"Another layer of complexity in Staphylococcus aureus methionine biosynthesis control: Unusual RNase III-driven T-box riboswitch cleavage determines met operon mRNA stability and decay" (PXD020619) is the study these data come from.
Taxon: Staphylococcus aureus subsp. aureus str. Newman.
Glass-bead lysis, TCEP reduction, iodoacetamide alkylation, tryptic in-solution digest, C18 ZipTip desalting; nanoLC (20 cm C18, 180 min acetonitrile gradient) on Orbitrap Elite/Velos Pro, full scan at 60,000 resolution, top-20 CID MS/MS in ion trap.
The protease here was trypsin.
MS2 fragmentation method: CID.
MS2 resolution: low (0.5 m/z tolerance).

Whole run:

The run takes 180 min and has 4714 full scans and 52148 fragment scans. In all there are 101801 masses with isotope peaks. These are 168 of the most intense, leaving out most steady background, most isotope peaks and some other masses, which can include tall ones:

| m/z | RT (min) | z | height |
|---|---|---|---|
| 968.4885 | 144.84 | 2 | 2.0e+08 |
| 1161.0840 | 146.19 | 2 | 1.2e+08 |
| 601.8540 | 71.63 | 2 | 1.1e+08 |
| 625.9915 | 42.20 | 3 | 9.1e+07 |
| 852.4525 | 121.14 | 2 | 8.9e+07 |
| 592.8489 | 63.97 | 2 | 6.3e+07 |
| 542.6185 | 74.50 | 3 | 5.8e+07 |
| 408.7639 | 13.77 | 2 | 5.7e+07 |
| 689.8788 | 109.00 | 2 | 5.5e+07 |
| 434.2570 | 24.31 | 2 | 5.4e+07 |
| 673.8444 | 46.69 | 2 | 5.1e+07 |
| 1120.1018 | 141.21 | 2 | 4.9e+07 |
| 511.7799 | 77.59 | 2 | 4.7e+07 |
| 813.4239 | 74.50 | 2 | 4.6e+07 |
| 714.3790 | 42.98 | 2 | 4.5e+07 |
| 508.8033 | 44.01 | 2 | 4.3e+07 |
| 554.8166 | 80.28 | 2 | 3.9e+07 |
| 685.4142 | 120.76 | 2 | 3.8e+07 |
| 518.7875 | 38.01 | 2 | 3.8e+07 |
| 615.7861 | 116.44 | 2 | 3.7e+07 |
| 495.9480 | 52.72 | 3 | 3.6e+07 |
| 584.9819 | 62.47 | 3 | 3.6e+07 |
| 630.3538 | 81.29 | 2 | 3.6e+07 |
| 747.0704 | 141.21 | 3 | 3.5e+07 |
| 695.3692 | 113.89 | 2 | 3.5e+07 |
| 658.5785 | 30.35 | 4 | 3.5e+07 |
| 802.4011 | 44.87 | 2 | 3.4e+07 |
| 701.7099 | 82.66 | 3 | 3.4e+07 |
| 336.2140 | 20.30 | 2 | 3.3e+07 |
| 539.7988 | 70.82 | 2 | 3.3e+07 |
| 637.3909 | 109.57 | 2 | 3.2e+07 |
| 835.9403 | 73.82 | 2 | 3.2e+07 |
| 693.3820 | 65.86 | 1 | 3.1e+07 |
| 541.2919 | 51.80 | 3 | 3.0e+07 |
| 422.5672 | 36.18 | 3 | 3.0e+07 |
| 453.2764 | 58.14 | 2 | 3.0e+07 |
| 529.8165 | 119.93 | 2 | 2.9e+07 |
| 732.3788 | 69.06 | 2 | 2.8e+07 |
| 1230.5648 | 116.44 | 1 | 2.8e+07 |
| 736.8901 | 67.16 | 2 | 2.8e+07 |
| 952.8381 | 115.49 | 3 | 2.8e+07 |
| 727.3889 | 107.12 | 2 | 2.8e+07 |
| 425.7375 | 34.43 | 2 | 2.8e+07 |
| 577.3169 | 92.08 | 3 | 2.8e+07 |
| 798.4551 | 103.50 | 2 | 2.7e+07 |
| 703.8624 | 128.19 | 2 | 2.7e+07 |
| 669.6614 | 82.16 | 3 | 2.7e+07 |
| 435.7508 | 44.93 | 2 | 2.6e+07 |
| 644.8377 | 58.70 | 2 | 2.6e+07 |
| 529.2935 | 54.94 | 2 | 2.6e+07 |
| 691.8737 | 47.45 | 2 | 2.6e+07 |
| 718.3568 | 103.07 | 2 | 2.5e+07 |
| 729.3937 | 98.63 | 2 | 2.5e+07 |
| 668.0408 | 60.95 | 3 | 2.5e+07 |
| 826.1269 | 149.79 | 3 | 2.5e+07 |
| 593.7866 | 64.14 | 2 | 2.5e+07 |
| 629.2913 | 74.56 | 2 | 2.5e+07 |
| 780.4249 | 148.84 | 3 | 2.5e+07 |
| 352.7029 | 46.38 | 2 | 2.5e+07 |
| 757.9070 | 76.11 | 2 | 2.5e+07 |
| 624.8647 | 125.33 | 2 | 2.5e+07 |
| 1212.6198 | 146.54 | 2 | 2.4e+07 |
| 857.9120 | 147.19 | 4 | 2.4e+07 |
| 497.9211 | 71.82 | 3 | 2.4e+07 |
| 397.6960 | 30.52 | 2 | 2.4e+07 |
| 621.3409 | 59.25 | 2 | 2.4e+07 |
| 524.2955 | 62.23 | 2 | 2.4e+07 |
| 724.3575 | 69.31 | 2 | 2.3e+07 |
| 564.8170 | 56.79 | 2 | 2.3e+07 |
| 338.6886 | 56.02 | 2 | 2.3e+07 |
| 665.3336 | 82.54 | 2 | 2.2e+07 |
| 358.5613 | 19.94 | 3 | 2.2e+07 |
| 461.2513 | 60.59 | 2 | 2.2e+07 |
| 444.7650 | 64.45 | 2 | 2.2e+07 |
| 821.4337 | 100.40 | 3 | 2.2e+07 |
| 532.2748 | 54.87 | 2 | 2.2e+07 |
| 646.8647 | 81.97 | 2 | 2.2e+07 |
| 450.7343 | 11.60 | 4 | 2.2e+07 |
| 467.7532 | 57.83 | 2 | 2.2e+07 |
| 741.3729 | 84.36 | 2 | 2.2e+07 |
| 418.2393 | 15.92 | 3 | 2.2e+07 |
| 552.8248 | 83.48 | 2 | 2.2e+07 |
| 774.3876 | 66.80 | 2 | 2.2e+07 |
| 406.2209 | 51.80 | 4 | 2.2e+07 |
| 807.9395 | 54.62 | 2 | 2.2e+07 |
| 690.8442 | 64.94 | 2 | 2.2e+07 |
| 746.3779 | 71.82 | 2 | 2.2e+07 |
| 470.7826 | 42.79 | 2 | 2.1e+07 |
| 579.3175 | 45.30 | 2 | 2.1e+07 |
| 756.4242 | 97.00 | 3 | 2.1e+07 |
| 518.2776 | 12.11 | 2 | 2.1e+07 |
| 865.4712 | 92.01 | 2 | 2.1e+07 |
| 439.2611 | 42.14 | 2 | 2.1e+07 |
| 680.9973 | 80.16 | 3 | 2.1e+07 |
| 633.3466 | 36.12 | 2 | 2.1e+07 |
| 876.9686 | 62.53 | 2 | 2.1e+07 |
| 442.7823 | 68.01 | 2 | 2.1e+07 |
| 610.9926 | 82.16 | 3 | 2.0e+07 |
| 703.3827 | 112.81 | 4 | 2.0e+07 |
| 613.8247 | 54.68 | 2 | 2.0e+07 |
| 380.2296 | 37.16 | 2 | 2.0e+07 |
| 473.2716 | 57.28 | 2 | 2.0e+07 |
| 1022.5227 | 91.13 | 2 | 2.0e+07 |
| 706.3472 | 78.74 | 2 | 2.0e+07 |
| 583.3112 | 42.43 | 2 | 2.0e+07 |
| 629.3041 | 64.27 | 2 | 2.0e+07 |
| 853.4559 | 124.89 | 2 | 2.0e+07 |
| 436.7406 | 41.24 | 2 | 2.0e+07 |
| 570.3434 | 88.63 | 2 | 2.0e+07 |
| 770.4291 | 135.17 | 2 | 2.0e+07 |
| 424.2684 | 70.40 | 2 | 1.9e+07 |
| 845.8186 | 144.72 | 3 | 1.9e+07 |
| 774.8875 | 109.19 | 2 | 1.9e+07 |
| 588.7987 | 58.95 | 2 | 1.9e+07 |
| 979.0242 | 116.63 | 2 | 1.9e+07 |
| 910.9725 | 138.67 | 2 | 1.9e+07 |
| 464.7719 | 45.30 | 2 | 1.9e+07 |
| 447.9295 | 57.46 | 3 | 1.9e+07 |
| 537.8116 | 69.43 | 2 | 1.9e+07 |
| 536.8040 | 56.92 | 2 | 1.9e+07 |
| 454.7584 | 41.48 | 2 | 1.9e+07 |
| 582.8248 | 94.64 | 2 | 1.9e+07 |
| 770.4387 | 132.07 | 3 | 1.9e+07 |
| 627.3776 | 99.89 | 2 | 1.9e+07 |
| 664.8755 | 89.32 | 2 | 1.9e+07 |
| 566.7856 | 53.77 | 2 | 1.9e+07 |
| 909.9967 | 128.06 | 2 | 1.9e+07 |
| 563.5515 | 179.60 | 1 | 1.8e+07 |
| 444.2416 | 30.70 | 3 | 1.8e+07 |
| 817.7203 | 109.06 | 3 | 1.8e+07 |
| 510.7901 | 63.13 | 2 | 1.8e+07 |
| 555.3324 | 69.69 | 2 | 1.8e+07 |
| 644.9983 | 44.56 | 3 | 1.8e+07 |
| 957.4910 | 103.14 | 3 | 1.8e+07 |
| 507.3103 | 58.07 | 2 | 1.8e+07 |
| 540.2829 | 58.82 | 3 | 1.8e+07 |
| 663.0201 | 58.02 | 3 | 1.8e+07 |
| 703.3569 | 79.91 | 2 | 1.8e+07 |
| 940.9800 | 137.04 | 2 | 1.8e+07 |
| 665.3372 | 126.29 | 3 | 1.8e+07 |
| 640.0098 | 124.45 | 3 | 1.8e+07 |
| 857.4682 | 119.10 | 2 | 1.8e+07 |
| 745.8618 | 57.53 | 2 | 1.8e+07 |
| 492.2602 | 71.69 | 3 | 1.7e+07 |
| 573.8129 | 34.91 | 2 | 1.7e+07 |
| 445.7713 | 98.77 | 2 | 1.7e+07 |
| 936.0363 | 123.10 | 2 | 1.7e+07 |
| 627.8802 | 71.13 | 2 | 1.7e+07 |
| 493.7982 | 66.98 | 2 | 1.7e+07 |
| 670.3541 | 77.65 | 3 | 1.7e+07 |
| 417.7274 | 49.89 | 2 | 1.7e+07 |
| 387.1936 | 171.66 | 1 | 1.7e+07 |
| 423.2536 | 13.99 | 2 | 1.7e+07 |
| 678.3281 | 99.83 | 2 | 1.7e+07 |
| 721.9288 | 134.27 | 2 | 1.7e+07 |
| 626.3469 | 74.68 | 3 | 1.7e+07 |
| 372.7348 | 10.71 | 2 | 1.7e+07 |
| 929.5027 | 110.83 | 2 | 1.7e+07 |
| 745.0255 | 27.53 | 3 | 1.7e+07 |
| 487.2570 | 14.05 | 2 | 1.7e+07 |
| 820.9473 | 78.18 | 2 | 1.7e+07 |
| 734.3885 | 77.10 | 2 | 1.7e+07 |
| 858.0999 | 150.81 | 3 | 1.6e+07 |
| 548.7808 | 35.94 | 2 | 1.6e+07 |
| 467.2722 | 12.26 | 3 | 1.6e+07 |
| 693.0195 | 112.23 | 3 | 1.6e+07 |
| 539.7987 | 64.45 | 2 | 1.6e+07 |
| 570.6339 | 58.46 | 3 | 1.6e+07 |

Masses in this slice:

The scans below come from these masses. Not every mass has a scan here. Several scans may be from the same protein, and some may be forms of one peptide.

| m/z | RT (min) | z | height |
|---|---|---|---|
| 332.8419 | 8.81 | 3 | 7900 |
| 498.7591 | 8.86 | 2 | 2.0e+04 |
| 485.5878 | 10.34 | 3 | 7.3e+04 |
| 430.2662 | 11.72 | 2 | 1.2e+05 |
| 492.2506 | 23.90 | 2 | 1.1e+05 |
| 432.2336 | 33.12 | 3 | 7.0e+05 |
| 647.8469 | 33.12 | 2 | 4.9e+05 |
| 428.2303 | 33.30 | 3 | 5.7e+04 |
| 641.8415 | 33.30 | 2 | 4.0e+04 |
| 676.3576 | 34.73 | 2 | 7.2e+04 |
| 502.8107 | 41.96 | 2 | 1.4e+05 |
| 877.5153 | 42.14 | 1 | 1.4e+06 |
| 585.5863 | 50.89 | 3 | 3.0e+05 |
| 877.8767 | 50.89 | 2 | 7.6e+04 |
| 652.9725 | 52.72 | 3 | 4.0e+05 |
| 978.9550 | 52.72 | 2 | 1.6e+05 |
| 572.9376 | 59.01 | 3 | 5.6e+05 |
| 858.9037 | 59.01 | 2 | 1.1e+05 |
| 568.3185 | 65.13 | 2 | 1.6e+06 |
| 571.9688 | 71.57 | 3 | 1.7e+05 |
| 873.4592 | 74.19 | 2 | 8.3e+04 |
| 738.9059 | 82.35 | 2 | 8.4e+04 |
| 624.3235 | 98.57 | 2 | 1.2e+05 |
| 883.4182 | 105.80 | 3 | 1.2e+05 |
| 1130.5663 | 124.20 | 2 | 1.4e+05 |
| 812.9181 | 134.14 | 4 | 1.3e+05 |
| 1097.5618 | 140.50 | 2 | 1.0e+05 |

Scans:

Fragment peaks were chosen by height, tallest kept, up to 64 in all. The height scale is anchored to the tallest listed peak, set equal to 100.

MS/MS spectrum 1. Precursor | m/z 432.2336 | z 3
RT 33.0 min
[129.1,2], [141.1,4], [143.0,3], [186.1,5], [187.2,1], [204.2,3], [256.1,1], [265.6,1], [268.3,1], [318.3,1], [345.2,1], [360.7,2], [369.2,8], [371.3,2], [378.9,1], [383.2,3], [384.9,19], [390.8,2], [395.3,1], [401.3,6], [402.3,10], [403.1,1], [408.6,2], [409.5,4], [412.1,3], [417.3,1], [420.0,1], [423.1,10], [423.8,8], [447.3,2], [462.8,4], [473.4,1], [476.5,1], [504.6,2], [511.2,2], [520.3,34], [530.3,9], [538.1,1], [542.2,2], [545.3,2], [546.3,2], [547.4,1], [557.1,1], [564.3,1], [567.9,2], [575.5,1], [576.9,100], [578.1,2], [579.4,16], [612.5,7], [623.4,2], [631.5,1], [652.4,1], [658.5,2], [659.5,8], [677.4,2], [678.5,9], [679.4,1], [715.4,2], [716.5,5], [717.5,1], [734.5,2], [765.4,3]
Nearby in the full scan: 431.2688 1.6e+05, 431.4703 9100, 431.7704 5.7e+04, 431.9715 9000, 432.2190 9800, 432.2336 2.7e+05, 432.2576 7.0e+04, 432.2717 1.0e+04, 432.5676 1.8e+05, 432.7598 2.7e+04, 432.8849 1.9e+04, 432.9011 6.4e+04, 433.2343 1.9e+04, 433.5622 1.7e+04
Interpreted peaks: [(402.3, "y4+"), (530.3, "y6+"), (462.8, "y10++"), (520.3, "y11++"), (576.9, "y12++"), (384.9, "y12+++"), (143.0, "b2+"), (371.3, "b4+"), (765.4, "b8+"), (383.2, "b8++"), (403.1, "y4+ iso1")]
Best hit: AAIDTHGVGAGAVR (prob. 99%)

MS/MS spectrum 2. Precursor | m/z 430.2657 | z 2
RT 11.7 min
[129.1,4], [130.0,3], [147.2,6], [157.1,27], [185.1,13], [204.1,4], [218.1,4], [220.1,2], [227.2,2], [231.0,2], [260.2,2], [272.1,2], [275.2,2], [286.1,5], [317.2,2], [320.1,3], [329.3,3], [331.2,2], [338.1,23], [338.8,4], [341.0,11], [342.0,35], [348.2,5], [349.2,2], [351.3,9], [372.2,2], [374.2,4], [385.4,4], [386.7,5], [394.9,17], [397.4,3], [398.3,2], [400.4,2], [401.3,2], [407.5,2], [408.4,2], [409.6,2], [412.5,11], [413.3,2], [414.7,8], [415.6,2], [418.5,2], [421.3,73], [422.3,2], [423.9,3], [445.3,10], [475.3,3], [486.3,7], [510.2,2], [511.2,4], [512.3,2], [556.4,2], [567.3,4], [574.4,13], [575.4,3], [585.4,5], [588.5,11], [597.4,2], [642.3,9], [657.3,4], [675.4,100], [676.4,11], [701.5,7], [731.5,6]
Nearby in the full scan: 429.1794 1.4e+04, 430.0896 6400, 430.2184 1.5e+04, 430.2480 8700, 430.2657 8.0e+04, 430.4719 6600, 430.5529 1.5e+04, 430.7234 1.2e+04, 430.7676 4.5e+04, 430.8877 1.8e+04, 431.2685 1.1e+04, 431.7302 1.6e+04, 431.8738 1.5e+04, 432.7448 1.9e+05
Interpreted peaks: [(147.2, "y1+"), (275.2, "y2+"), (374.2, "y3+"), (445.3, "y4+"), (574.4, "y5+"), (675.4, "y6+"), (338.1, "y6++"), (394.9, "y7++"), (185.1, "b2+"), (286.1, "b3+"), (486.3, "b5+"), (585.4, "b6+"), (129.1, "y1-H2O+"), (556.4, "y5-H2O+"), (657.3, "y6-H2O+"), (567.3, "b6-H2O+"), (157.1, "a2+"), (421.3, "precursor-H2O++"), (575.4, "y5+ iso1"), (676.4, "y6+ iso1")]
Best hit: AITEAVKK (prob. 99%)

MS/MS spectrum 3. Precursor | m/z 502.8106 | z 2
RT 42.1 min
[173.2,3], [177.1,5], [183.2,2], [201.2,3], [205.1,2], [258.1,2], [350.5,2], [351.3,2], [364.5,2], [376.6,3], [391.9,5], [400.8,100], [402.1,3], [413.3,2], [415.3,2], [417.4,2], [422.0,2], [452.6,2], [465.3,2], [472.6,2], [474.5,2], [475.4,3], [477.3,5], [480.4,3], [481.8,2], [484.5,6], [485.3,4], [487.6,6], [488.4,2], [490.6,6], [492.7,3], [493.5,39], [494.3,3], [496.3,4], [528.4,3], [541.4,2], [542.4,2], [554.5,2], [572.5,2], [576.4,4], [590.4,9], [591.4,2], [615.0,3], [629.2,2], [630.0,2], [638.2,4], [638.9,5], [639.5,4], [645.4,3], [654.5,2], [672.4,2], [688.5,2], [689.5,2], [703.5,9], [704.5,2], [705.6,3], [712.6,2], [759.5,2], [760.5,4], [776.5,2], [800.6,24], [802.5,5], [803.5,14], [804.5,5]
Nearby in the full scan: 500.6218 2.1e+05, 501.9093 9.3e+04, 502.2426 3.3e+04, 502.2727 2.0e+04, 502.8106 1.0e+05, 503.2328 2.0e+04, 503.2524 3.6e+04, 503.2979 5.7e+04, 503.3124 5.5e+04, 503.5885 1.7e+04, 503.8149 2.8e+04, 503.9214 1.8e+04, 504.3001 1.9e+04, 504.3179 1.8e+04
Interpreted peaks: [(477.3, "y4+"), (590.4, "y5+"), (703.5, "y6+"), (800.6, "y7+"), (400.8, "y7++"), (415.3, "b4+"), (528.4, "b5+"), (177.1, "a2+"), (493.5, "precursor-H2O++"), (591.4, "y5+ iso1"), (704.5, "y6+ iso1")]
Best hit: GFPLLTTKK (prob. 99%)

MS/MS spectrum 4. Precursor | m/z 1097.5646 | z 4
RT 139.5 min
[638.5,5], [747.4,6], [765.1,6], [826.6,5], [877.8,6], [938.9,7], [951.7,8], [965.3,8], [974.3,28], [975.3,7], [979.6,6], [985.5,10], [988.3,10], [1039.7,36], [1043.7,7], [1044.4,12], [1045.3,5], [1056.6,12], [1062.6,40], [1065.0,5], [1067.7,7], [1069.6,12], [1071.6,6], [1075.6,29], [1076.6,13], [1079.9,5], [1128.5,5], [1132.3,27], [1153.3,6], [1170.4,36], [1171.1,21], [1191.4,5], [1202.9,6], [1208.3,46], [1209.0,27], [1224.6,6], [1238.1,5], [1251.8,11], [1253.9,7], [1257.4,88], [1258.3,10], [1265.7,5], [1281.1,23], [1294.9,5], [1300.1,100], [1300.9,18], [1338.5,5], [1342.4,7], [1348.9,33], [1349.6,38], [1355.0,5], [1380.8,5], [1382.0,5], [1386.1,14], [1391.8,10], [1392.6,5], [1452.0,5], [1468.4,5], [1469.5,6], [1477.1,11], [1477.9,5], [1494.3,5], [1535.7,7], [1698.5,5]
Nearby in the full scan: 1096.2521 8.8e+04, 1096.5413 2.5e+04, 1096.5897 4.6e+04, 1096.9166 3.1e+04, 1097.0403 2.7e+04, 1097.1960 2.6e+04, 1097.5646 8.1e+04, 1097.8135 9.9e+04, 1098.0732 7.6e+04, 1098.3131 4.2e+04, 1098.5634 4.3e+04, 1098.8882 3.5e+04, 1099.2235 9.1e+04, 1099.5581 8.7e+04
Interpreted peaks: none
Best hit: no reliable match

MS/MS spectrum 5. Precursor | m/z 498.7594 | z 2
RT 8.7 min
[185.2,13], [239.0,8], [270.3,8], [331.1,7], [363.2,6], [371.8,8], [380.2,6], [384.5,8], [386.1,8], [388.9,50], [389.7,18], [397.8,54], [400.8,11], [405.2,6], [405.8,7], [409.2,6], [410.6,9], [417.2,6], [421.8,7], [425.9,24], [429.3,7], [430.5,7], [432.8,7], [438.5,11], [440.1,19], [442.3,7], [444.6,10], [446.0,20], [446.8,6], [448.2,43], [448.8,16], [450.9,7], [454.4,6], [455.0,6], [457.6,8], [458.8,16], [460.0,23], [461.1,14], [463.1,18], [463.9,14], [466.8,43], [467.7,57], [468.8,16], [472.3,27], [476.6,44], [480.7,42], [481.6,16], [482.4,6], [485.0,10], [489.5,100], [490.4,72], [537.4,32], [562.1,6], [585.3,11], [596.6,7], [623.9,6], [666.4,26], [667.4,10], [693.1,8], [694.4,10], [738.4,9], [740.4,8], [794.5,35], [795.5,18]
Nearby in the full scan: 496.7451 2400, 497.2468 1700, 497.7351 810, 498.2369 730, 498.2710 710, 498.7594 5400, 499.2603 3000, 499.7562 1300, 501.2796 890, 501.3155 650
Interpreted peaks: [(537.4, "y4+"), (666.4, "y5+"), (794.5, "y6+"), (397.8, "y6++"), (448.2, "y7++"), (331.1, "b3+"), (694.4, "b6+"), (185.2, "b2-H2O+"), (442.3, "b4-H2O+"), (489.5, "precursor-H2O++"), (667.4, "y5+ iso1"), (795.5, "y6+ iso1")]
Best hit: TTQEFSKR (prob. 99%)

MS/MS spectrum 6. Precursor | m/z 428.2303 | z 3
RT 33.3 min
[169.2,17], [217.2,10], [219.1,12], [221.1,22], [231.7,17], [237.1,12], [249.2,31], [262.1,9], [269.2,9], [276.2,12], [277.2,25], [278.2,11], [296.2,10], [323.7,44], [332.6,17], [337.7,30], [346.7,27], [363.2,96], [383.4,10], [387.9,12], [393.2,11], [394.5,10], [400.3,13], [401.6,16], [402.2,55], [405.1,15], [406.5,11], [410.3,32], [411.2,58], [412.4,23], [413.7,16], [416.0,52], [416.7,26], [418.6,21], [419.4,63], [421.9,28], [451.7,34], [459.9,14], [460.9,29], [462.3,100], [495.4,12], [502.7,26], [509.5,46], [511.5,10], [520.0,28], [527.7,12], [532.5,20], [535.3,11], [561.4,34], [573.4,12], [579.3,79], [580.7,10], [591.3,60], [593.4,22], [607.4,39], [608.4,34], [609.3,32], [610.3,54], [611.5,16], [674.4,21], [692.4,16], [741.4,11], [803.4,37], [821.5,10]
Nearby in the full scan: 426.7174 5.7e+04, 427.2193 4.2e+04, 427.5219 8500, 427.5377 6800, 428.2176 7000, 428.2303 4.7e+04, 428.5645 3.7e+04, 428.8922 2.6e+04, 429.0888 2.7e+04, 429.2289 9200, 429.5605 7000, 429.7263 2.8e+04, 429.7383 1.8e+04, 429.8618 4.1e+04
Interpreted peaks: [(276.2, "y2+"), (363.2, "y3+"), (462.3, "y4+"), (591.3, "y5+"), (296.2, "y5++"), (579.3, "b5+"), (692.4, "b6+"), (346.7, "b6++"), (821.5, "b7+"), (411.2, "b7++"), (460.9, "b8++")]
Best hit: ELHQALEVSTR (prob. 99%)

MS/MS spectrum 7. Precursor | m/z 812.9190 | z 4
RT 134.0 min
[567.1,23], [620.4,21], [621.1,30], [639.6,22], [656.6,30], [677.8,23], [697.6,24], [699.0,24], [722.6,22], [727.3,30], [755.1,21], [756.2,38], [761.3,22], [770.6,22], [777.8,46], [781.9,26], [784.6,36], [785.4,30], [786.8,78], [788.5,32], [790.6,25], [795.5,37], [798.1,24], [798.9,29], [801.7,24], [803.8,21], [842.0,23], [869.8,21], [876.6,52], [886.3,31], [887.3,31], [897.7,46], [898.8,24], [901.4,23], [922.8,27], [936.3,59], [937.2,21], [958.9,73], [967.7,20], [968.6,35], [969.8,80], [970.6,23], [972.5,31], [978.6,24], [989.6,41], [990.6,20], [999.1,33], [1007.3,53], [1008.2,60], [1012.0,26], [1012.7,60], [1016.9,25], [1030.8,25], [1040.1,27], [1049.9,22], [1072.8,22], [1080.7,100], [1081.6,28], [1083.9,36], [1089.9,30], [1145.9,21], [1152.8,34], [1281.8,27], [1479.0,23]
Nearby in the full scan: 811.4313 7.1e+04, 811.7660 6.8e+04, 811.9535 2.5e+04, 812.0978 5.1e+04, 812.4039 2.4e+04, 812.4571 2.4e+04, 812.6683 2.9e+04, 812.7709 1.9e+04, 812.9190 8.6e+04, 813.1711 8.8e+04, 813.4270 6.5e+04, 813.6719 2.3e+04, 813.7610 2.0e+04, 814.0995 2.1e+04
Interpreted peaks: [(788.5, "y7+"), (901.4, "y8+"), (972.5, "y9+"), (798.9, "y14++"), (842.0, "y15++"), (969.8, "y18++"), (1083.9, "y20++"), (936.3, "y25+++"), (656.6, "b11++"), (1089.9, "b19++")]
Best hit: IDDVFNNKHDLAALSYLTFVALDDEGKPK (prob. 99%)

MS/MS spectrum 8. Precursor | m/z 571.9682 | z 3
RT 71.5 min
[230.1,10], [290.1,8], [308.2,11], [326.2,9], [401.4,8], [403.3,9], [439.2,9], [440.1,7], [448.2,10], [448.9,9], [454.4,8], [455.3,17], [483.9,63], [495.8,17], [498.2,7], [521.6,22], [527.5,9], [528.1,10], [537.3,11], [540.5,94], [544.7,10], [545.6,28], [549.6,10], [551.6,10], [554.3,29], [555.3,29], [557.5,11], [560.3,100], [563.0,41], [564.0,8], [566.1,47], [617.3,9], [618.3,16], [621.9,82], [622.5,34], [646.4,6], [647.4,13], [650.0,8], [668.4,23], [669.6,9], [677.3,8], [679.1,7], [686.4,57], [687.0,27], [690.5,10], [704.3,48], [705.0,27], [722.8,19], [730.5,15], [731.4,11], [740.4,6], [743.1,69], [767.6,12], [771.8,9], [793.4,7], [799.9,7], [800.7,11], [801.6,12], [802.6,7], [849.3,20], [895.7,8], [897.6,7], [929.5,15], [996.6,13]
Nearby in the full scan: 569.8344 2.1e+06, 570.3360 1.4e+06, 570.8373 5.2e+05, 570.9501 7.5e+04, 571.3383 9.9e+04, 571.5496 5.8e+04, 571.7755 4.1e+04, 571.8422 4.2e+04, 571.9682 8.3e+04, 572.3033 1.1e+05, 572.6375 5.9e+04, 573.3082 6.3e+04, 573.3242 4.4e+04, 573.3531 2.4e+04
Interpreted peaks: [(290.1, "y2+"), (403.3, "y3+"), (668.4, "y5+"), (767.6, "y6+"), (895.7, "y7+"), (448.2, "y7++"), (483.9, "y8++"), (621.9, "y10++"), (686.4, "y11++"), (743.1, "y12++"), (495.8, "y12+++"), (793.4, "y13++"), (230.1, "b2+"), (677.3, "y11-H2O++"), (326.2, "b3-NH3+"), (455.3, "b4-NH3+"), (617.3, "b5-H2O+"), (618.3, "b5-NH3+"), (401.4, "b7-H2O++"), (929.5, "b8-H2O+"), (647.4, "b11-H2O++"), (540.5, "y9++ or y4+"), (566.1, "precursor-H2O+++"), (669.6, "y5+ iso1")]
Best hit: QTIEYLAQVQHIRD (prob. 99%)

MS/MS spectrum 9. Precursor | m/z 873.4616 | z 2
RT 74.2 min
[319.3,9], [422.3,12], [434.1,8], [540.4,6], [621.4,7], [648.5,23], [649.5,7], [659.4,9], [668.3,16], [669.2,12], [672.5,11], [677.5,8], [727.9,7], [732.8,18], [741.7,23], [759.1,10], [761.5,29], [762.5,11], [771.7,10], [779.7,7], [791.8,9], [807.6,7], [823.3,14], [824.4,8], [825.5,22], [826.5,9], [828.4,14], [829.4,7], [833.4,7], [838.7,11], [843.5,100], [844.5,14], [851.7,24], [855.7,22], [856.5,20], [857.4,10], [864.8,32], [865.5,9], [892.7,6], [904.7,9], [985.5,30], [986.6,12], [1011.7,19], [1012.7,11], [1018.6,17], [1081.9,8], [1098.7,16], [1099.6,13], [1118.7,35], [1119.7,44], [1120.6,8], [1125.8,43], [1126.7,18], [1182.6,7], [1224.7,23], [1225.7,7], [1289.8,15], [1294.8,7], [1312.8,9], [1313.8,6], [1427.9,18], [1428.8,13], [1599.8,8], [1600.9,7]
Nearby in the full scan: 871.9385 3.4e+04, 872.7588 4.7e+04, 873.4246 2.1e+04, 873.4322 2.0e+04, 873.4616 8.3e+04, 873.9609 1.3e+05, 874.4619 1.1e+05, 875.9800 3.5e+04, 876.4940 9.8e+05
Interpreted peaks: [(319.3, "y3+"), (648.5, "y6+"), (761.5, "y7+"), (1011.7, "y9+"), (1125.8, "y10+"), (1224.7, "y11+"), (741.7, "y13++"), (823.3, "y14++"), (621.4, "b5+"), (985.5, "b8+"), (1098.7, "b9+"), (1312.8, "b11+"), (1427.9, "b12+"), (1599.8, "b14+"), (1182.6, "b10-NH3+"), (1294.8, "b11-H2O+"), (864.8, "precursor-H2O++"), (649.5, "y6+ iso1"), (762.5, "y7+ iso1"), (986.6, "b8+ iso1"), (1012.7, "y9+ iso1"), (1099.6, "b9+ iso1"), (1126.7, "y10+ iso1"), (1225.7, "y11+ iso1"), (1313.8, "b11+ iso1"), (1428.8, "b12+ iso1"), (1600.9, "b14+ iso1")]
Best hit: TYEQVNHILTLDTAK (prob. 99%)

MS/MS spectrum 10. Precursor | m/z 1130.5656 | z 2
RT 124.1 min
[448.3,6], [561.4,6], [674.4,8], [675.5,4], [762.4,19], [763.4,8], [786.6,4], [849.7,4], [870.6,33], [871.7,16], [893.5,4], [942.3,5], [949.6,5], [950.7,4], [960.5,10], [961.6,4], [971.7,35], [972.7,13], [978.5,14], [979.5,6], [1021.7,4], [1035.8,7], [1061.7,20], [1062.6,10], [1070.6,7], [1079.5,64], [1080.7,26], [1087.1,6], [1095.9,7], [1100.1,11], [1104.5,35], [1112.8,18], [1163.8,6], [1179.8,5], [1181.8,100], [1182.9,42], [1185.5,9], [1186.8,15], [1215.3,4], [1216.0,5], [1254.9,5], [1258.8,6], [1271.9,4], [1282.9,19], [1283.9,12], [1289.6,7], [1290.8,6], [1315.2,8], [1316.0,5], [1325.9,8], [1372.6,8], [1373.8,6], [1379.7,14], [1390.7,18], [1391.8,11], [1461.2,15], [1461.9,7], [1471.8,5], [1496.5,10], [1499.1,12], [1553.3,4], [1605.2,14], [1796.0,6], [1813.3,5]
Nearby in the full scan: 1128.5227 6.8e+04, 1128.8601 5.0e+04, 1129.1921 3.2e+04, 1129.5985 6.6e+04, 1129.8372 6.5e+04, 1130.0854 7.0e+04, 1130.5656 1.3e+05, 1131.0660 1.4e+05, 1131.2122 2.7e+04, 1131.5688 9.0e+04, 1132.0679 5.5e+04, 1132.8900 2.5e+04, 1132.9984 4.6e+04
Interpreted peaks: [(448.3, "y4+"), (561.4, "y5+"), (674.4, "y6+"), (870.6, "y8+"), (971.7, "y9+"), (1181.8, "y11+"), (1282.9, "y12+"), (893.5, "y17++"), (762.4, "b7+"), (978.5, "b9+"), (1079.5, "b10+"), (1289.6, "b12+"), (1390.7, "b13+"), (1163.8, "y11-H2O+"), (960.5, "b9-H2O+"), (1372.6, "b13-H2O+"), (1796.0, "b17-NH3+"), (675.5, "y6+ iso1"), (763.4, "b7+ iso1"), (871.7, "y8+ iso1"), (961.6, "b9-H2O+ iso1"), (972.7, "y9+ iso1"), (979.5, "b9+ iso1"), (1182.9, "y11+ iso1"), (1283.9, "y12+ iso1"), (1373.8, "b13-H2O+ iso1"), (1391.8, "b13+ iso1")]
Best hit: (+26.02)-LGYDTGESETPITPVIIGDEK (prob. 85%); alternatively another sequence or form (prob. 15%)

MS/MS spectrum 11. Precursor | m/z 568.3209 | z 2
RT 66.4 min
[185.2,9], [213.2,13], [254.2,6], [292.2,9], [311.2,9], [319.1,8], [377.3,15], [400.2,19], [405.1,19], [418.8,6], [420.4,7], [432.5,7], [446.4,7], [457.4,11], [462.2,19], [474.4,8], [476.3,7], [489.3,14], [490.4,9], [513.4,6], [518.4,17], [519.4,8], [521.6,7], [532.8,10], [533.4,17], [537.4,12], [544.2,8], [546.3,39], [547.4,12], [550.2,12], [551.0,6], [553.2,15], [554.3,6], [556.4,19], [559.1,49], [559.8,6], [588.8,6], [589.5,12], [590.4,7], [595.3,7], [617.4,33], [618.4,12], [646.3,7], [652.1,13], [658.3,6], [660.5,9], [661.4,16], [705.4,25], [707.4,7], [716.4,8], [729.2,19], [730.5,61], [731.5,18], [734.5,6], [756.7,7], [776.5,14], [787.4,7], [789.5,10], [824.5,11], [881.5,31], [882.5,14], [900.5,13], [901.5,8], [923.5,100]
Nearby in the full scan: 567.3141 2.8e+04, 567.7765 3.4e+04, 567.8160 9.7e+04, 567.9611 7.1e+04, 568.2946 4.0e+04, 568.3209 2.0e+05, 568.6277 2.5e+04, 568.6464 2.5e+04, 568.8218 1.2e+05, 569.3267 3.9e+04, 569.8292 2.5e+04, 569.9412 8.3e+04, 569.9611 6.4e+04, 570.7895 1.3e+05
Interpreted peaks: [(420.4, "y4+"), (519.4, "y5+"), (705.4, "y7+"), (776.5, "y8+"), (923.5, "y9+"), (462.2, "y9++"), (213.2, "b2+"), (546.3, "b5+"), (617.4, "b6+"), (716.4, "b7+"), (787.4, "b8+"), (185.2, "a2+"), (559.1, "precursor-H2O++"), (547.4, "b5+ iso1"), (618.4, "b6+ iso1")]
Best hit: IVFADAVATTK (prob. 99%)

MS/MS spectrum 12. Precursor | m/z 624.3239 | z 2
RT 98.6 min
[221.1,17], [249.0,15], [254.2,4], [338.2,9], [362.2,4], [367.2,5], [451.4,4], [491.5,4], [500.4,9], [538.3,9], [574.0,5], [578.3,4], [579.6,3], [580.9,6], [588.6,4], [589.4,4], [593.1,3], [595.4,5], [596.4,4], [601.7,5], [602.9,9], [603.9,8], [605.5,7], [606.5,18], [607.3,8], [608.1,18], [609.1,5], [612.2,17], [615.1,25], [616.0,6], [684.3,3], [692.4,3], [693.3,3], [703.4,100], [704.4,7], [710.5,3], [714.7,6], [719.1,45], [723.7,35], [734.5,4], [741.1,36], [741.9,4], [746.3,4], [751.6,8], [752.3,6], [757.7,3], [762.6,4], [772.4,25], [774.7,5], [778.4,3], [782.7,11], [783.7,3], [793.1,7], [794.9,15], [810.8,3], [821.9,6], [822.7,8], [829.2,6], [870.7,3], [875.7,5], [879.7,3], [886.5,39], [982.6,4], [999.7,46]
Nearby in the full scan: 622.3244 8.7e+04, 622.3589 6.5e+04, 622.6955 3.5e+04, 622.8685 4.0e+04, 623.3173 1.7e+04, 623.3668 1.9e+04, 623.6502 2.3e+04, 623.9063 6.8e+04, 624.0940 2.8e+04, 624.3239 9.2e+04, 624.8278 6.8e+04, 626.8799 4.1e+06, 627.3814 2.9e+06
Interpreted peaks: [(338.2, "y2+"), (451.4, "y3+"), (538.3, "y4+"), (772.4, "y6+"), (886.5, "y7+"), (999.7, "y8+"), (500.4, "y8++"), (249.0, "b2+"), (362.2, "b3+"), (710.5, "b6+"), (982.6, "y8-NH3+"), (606.5, "b5-NH3+"), (692.4, "b6-H2O+"), (221.1, "a2+"), (615.1, "precursor-H2O++")]
Best hit: TFLNFSSIYR (prob. 99%)

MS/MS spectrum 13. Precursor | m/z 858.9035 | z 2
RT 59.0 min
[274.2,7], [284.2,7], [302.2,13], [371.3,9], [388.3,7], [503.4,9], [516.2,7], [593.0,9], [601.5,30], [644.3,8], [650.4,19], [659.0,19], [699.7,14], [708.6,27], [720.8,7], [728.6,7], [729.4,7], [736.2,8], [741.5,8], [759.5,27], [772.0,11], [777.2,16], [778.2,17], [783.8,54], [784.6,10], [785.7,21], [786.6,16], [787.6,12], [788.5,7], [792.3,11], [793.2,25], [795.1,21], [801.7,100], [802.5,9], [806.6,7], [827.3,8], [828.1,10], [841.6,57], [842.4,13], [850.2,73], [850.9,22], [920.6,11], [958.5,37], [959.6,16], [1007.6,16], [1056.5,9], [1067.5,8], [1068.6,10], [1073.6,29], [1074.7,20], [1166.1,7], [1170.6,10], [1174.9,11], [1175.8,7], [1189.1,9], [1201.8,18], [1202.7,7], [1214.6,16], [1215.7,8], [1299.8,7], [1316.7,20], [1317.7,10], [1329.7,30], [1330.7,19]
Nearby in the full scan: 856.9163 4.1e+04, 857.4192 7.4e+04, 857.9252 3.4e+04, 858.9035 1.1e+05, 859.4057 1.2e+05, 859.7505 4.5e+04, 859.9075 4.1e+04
Interpreted peaks: [(388.3, "y3+"), (503.4, "y4+"), (650.4, "y5+"), (958.5, "y8+"), (1073.6, "y9+"), (1201.8, "y10+"), (601.5, "y10++"), (1316.7, "y11+"), (659.0, "y11++"), (708.6, "y12++"), (801.7, "y13++"), (302.2, "b2+"), (516.2, "b4+"), (644.3, "b5+"), (759.5, "b6+"), (1067.5, "b9+"), (1214.6, "b10+"), (1329.7, "b11+"), (371.3, "y3-NH3+"), (1056.5, "y9-NH3+"), (1299.8, "y11-NH3+"), (284.2, "b2-H2O+"), (741.5, "b6-H2O+"), (274.2, "a2+"), (850.2, "precursor-H2O++"), (959.6, "y8+ iso1"), (1074.7, "y9+ iso1"), (1202.7, "y10+ iso1"), (1215.7, "b10+ iso1"), (1317.7, "y11+ iso1"), (1330.7, "b11+ iso1")]
Best hit: DWVDKDGNHFDQLK (prob. 99%)

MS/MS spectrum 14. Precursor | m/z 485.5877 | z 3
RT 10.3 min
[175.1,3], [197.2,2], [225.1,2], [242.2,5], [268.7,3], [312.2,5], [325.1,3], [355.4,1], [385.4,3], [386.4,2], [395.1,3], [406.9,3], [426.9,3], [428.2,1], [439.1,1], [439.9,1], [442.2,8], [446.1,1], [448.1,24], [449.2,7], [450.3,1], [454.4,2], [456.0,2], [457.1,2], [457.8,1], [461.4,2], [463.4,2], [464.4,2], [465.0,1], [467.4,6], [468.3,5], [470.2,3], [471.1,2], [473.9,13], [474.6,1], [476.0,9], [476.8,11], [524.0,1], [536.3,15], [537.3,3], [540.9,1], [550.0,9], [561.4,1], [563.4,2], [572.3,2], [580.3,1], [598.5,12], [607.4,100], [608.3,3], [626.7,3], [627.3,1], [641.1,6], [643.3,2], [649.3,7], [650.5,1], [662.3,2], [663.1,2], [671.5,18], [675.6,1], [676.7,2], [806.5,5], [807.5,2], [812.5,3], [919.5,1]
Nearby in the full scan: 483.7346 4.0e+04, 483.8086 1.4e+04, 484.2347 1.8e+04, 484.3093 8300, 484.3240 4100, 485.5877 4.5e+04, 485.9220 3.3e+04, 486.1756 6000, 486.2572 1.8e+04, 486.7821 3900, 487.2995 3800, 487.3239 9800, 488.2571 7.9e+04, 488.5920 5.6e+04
Interpreted peaks: [(175.1, "y1+"), (312.2, "y2+"), (536.3, "y4+"), (268.7, "y4++"), (649.3, "y5+"), (812.5, "y6+"), (406.9, "y6++"), (550.0, "y9++"), (607.4, "y10++"), (671.5, "y11++"), (242.2, "b2+"), (643.3, "b6+"), (806.5, "b7+"), (919.5, "b8+"), (641.1, "b11++"), (598.5, "y10-H2O++"), (537.3, "y4+ iso1"), (650.5, "y5+ iso1"), (807.5, "b7+ iso1")]
Best hit: LKDNATYISHHR (prob. 99%)

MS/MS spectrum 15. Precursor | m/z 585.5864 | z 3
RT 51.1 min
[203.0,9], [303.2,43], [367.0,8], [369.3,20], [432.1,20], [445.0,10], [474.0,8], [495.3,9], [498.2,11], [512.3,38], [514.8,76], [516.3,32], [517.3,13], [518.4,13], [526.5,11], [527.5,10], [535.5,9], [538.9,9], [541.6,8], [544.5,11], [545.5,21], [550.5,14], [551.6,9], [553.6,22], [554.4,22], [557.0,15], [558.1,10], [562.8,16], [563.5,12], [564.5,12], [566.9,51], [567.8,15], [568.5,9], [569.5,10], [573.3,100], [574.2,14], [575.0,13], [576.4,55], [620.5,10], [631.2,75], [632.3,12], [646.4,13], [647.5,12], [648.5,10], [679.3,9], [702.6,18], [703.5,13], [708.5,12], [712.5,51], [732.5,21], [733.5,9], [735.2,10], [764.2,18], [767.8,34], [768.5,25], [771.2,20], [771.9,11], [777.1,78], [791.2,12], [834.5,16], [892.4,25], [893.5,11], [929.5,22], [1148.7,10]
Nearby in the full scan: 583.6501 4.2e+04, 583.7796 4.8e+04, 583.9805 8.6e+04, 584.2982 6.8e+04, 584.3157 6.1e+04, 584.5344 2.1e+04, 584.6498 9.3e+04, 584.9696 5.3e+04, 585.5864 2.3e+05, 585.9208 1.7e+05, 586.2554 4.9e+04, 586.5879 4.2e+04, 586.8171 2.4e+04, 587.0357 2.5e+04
Interpreted peaks: [(369.3, "y3+"), (516.3, "y4+"), (732.5, "y6+"), (432.1, "y7++"), (566.9, "y10++"), (712.5, "y12++"), (777.1, "y13++"), (518.4, "y13+++"), (834.5, "y14++"), (203.0, "b2+"), (495.3, "b4+"), (892.4, "b8+"), (512.3, "b9++"), (562.8, "b10++"), (620.5, "b11++"), (791.2, "b14++"), (498.2, "y4-H2O+"), (631.2, "y5+ or y11++"), (517.3, "y4+ iso1"), (733.5, "y6+ iso1"), (893.5, "b8+ iso1")]
Best hit: SDEYKGPDMTDFGHR (prob. 99%)

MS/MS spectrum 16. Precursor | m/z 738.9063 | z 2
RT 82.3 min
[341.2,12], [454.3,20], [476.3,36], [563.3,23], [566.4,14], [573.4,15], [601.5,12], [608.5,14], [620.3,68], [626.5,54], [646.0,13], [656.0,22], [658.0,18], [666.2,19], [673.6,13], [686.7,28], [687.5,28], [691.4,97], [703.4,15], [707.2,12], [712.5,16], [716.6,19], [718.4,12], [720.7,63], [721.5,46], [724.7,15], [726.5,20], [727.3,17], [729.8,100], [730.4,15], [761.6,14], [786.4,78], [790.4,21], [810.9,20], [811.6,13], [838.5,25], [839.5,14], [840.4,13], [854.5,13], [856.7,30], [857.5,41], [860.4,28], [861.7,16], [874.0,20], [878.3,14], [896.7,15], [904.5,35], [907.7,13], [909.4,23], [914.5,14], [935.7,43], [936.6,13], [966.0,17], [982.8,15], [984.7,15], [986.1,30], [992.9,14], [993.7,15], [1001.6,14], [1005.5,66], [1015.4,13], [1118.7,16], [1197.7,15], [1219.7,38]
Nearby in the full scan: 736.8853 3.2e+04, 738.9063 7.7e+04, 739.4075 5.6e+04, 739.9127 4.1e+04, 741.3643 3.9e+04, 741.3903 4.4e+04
Interpreted peaks: none
Best hit: no confident match

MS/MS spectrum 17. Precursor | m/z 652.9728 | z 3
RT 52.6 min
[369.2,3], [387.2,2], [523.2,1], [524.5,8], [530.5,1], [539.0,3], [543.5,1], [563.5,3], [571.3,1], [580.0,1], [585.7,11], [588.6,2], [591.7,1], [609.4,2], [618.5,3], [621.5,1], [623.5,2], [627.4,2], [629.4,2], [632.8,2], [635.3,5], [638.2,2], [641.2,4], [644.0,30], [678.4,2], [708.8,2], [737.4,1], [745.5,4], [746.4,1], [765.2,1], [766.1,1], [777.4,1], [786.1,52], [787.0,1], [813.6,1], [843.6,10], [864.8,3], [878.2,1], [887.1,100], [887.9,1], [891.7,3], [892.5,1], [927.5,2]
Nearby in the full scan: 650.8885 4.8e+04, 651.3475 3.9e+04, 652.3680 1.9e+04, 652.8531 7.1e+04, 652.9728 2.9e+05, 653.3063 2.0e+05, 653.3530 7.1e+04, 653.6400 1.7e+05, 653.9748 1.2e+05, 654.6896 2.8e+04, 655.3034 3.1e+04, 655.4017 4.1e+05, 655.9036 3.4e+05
Interpreted peaks: [(786.1, "y12++"), (843.6, "y13++"), (887.1, "y14++"), (387.2, "b4+"), (585.7, "y14-H2O+++"), (369.2, "b4-H2O+")]
Best hit: ALSDPEFNEQYKEQMK (prob. 90%)

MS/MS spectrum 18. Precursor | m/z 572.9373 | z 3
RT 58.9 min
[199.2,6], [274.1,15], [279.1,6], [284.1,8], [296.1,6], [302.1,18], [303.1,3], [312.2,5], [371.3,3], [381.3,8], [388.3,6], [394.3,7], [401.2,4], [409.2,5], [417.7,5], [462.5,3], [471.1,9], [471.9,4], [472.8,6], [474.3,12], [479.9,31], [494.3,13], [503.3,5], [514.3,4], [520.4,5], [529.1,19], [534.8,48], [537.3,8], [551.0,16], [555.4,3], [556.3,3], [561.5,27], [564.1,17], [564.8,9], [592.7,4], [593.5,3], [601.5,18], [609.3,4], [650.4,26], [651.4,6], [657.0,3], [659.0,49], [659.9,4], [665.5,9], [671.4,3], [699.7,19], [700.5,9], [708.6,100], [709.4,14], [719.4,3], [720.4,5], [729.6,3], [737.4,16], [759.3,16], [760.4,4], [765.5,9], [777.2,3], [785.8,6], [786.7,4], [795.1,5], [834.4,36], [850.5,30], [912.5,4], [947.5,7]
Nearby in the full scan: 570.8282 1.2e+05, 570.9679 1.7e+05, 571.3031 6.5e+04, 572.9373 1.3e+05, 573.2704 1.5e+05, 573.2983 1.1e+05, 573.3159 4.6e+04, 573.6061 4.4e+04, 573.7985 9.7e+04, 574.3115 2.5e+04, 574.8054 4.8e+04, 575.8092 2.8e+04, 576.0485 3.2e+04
Same neutral mass as scan 13, in a different charge state and at about the same time. Recurring here: scan 13's b2+, b6+, y3+, y4+, y5+, y10++, y11++ and y12++.
Interpreted peaks: [(388.3, "y3+"), (503.3, "y4+"), (650.4, "y5+"), (479.9, "y8++"), (537.3, "y9++"), (601.5, "y10++"), (659.0, "y11++"), (708.6, "y12++"), (302.1, "b2+"), (401.2, "b3+"), (759.3, "b6+"), (665.5, "b11++"), (284.1, "b2-H2O+"), (274.1, "a2+"), (651.4, "y5+ iso1"), (760.4, "b6+ iso1")]
Best hit: DWVDKDGNHFDQLK (prob. 99%)

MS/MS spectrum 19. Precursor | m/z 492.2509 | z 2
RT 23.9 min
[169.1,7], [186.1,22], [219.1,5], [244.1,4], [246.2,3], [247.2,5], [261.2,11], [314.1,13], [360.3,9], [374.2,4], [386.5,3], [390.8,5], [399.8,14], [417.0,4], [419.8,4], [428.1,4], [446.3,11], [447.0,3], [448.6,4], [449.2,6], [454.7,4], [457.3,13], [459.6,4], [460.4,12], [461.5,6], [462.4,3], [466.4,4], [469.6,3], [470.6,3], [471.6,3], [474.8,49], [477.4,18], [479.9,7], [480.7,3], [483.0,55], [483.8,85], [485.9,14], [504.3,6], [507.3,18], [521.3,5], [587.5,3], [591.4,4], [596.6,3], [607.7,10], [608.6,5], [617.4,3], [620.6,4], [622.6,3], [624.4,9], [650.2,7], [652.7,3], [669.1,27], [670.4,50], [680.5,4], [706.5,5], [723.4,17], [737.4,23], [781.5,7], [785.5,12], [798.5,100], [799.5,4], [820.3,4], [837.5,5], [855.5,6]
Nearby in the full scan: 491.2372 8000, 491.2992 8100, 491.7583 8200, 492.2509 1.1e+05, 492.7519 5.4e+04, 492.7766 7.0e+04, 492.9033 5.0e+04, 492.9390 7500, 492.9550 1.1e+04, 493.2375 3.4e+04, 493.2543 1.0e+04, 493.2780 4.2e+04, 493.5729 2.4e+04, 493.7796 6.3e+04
Interpreted peaks: [(261.2, "y2+"), (360.3, "y3+"), (507.3, "y4+"), (670.4, "y5+"), (798.5, "y6+"), (399.8, "y6++"), (186.1, "b2+"), (314.1, "b3+"), (477.4, "b4+"), (624.4, "b5+"), (723.4, "b6+"), (837.5, "b7+"), (244.1, "y2-NH3+"), (781.5, "y6-NH3+"), (169.1, "b2-NH3+"), (449.2, "a4+"), (483.0, "precursor-H2O++"), (799.5, "y6+ iso1")]
Best hit: GQQYFVNK (prob. 99%)

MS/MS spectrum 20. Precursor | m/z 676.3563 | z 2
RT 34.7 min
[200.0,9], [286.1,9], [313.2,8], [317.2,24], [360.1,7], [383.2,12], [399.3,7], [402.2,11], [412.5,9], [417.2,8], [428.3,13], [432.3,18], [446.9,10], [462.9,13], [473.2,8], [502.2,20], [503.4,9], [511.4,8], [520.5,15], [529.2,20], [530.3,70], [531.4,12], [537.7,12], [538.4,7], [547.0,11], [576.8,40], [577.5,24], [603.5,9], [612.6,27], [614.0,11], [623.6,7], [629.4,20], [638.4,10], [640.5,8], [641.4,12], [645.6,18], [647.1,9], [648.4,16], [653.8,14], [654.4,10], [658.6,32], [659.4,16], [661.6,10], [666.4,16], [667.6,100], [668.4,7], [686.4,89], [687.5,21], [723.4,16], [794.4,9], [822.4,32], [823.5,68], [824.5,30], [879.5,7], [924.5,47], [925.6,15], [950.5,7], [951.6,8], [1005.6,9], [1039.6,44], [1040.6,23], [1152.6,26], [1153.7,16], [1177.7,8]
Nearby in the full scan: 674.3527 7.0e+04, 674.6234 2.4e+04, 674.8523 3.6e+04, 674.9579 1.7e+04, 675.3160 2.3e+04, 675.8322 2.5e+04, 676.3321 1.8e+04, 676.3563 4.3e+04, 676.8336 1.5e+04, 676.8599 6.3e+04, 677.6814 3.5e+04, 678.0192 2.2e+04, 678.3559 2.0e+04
Against scan 1, this peptide measures about 57.02 Da heavier. Shared peaks include that scan's y4+, y6+, y10++, y11++ and y12++. Shifted by that mass: scan 1's b2+ to 200.0, b4+ to 428.3, b8+ to 822.4.
Interpreted peaks: [(402.2, "y4+"), (473.2, "y5+"), (530.3, "y6+"), (629.4, "y7+"), (686.4, "y8+"), (823.5, "y9+"), (412.5, "y9++"), (924.5, "y10+"), (462.9, "y10++"), (1039.6, "y11+"), (520.5, "y11++"), (1152.6, "y12+"), (576.8, "y12++"), (612.6, "y13++"), (200.0, "b2+"), (313.2, "b3+"), (428.3, "b4+"), (529.2, "b5+"), (666.4, "b6+"), (723.4, "b7+"), (822.4, "b8+"), (879.5, "b9+"), (950.5, "b10+"), (1177.7, "b13+"), (648.4, "b6-H2O+"), (638.4, "a6+"), (794.4, "a8+"), (667.6, "precursor-H2O++"), (531.4, "y6+ iso1"), (687.5, "y8+ iso1"), (824.5, "y9+ iso1"), (925.6, "y10+ iso1"), (1040.6, "y11+ iso1"), (1153.7, "y12+ iso1")]
Best hit: (+57.02)-AAIDTHGVGAGAVR (prob. 70%); alternatively another sequence or form (prob. 30%)

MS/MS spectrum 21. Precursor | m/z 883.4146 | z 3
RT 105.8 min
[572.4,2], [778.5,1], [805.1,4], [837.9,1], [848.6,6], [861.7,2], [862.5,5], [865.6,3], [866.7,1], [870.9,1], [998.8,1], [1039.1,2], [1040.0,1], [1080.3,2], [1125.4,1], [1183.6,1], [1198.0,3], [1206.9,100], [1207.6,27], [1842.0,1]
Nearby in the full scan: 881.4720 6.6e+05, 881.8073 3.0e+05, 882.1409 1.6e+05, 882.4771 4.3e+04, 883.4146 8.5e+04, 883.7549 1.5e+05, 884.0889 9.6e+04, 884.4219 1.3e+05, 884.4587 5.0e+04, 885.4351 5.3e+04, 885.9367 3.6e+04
Interpreted peaks: [(572.4, "y5+"), (1183.6, "y9+"), (1080.3, "y17++"), (1206.9, "y20++"), (805.1, "y20+++"), (862.5, "b8-NH3+")]
Best hit: HVPGVYPEDDVEKWFYDTAPQR (prob. 90%)

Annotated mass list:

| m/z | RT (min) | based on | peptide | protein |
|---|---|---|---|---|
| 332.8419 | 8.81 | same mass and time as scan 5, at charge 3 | TTQEFSKR | SAV0550 |
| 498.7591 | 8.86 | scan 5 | TTQEFSKR | SAV0550 |
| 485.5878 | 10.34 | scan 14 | LKDNATYISHHR | Uncharacterized protein (A0A0H3KDM1) |
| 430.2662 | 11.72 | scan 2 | AITEAVKK | SAV0550 |
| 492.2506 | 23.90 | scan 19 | GQQYFVNK | Phage anti-repressor (A0A0H3K970) |
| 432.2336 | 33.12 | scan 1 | AAIDTHGVGAGAVR | SAV0550 |
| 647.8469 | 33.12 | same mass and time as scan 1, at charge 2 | AAIDTHGVGAGAVR | SAV0550 |
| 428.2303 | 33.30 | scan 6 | ELHQALEVSTR | Phage anti-repressor (A0A0H3K970) |
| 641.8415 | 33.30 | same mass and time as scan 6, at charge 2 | ELHQALEVSTR | Phage anti-repressor (A0A0H3K970) |
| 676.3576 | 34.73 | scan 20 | (+57.02)-AAIDTHGVGAGAVR (uncertain) | SAV0550, if the peptide is right |
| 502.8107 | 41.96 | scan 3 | GFPLLTTKK | thyA |
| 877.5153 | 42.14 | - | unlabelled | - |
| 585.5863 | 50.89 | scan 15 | SDEYKGPDMTDFGHR | thyA |
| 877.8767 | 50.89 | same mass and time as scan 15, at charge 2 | SDEYKGPDMTDFGHR | thyA |
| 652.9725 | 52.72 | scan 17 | ALSDPEFNEQYKEQMK | thyA |
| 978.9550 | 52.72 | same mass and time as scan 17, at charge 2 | ALSDPEFNEQYKEQMK | thyA |
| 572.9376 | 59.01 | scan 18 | DWVDKDGNHFDQLK | thyA |
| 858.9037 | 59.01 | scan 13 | DWVDKDGNHFDQLK | thyA |
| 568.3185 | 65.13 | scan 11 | IVFADAVATTK | Phage anti-repressor (A0A0H3K970) |
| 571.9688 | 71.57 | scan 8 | QTIEYLAQVQHIRD | Thioesterase superfamily protein (A0A0H3K973) |
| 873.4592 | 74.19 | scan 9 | TYEQVNHILTLDTAK | Phage anti-repressor (A0A0H3K970) |
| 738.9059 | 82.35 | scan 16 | unlabelled | - |
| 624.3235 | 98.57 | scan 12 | TFLNFSSIYR | Uncharacterized protein (A0A0H3KDM1) |
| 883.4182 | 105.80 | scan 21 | HVPGVYPEDDVEKWFYDTAPQR | Thioesterase superfamily protein (A0A0H3K973) |
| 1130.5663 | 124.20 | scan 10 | (+26.02)-LGYDTGESETPITPVIIGDEK | SAV0550 |
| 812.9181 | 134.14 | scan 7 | IDDVFNNKHDLAALSYLTFVALDDEGKPK | Thioesterase superfamily protein (A0A0H3K973) |
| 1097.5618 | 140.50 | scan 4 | unlabelled | - |

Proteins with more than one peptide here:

- Scans 1, 2, 5 and 10: 4 peptides of Putative pyridoxal phosphate-dependent acyltransferase (SAV0550, P60121). These scans cover residues 66-79, 282-289 and 314-342 of its 395 residues. Scan 20 may belong here too.
- Scans 3, 13, 15, 17 and 18: 4 peptides of Thymidylate synthase (thyA, A6QGX8). These scans cover residues 46-54, 96-126 and 155-168 of its 318 residues.
- Scans 6, 9, 11 and 19: 4 peptides of Phage anti-repressor (NWMN_1811, A0A0H3K970). These scans cover residues 30-40, 74-88, 145-155 and 236-243 of its 248 residues.
- Scans 7, 8 and 21: 3 peptides of Thioesterase superfamily protein (NWMN_1816, A0A0H3K973). These scans cover residues 100-150 and 163-176 of its 176 residues.
- Scans 12 and 14: 2 peptides of Uncharacterized protein (NWMN_1761, A0A0H3KDM1). These scans cover residues 49-60 and 255-264 of its 325 residues.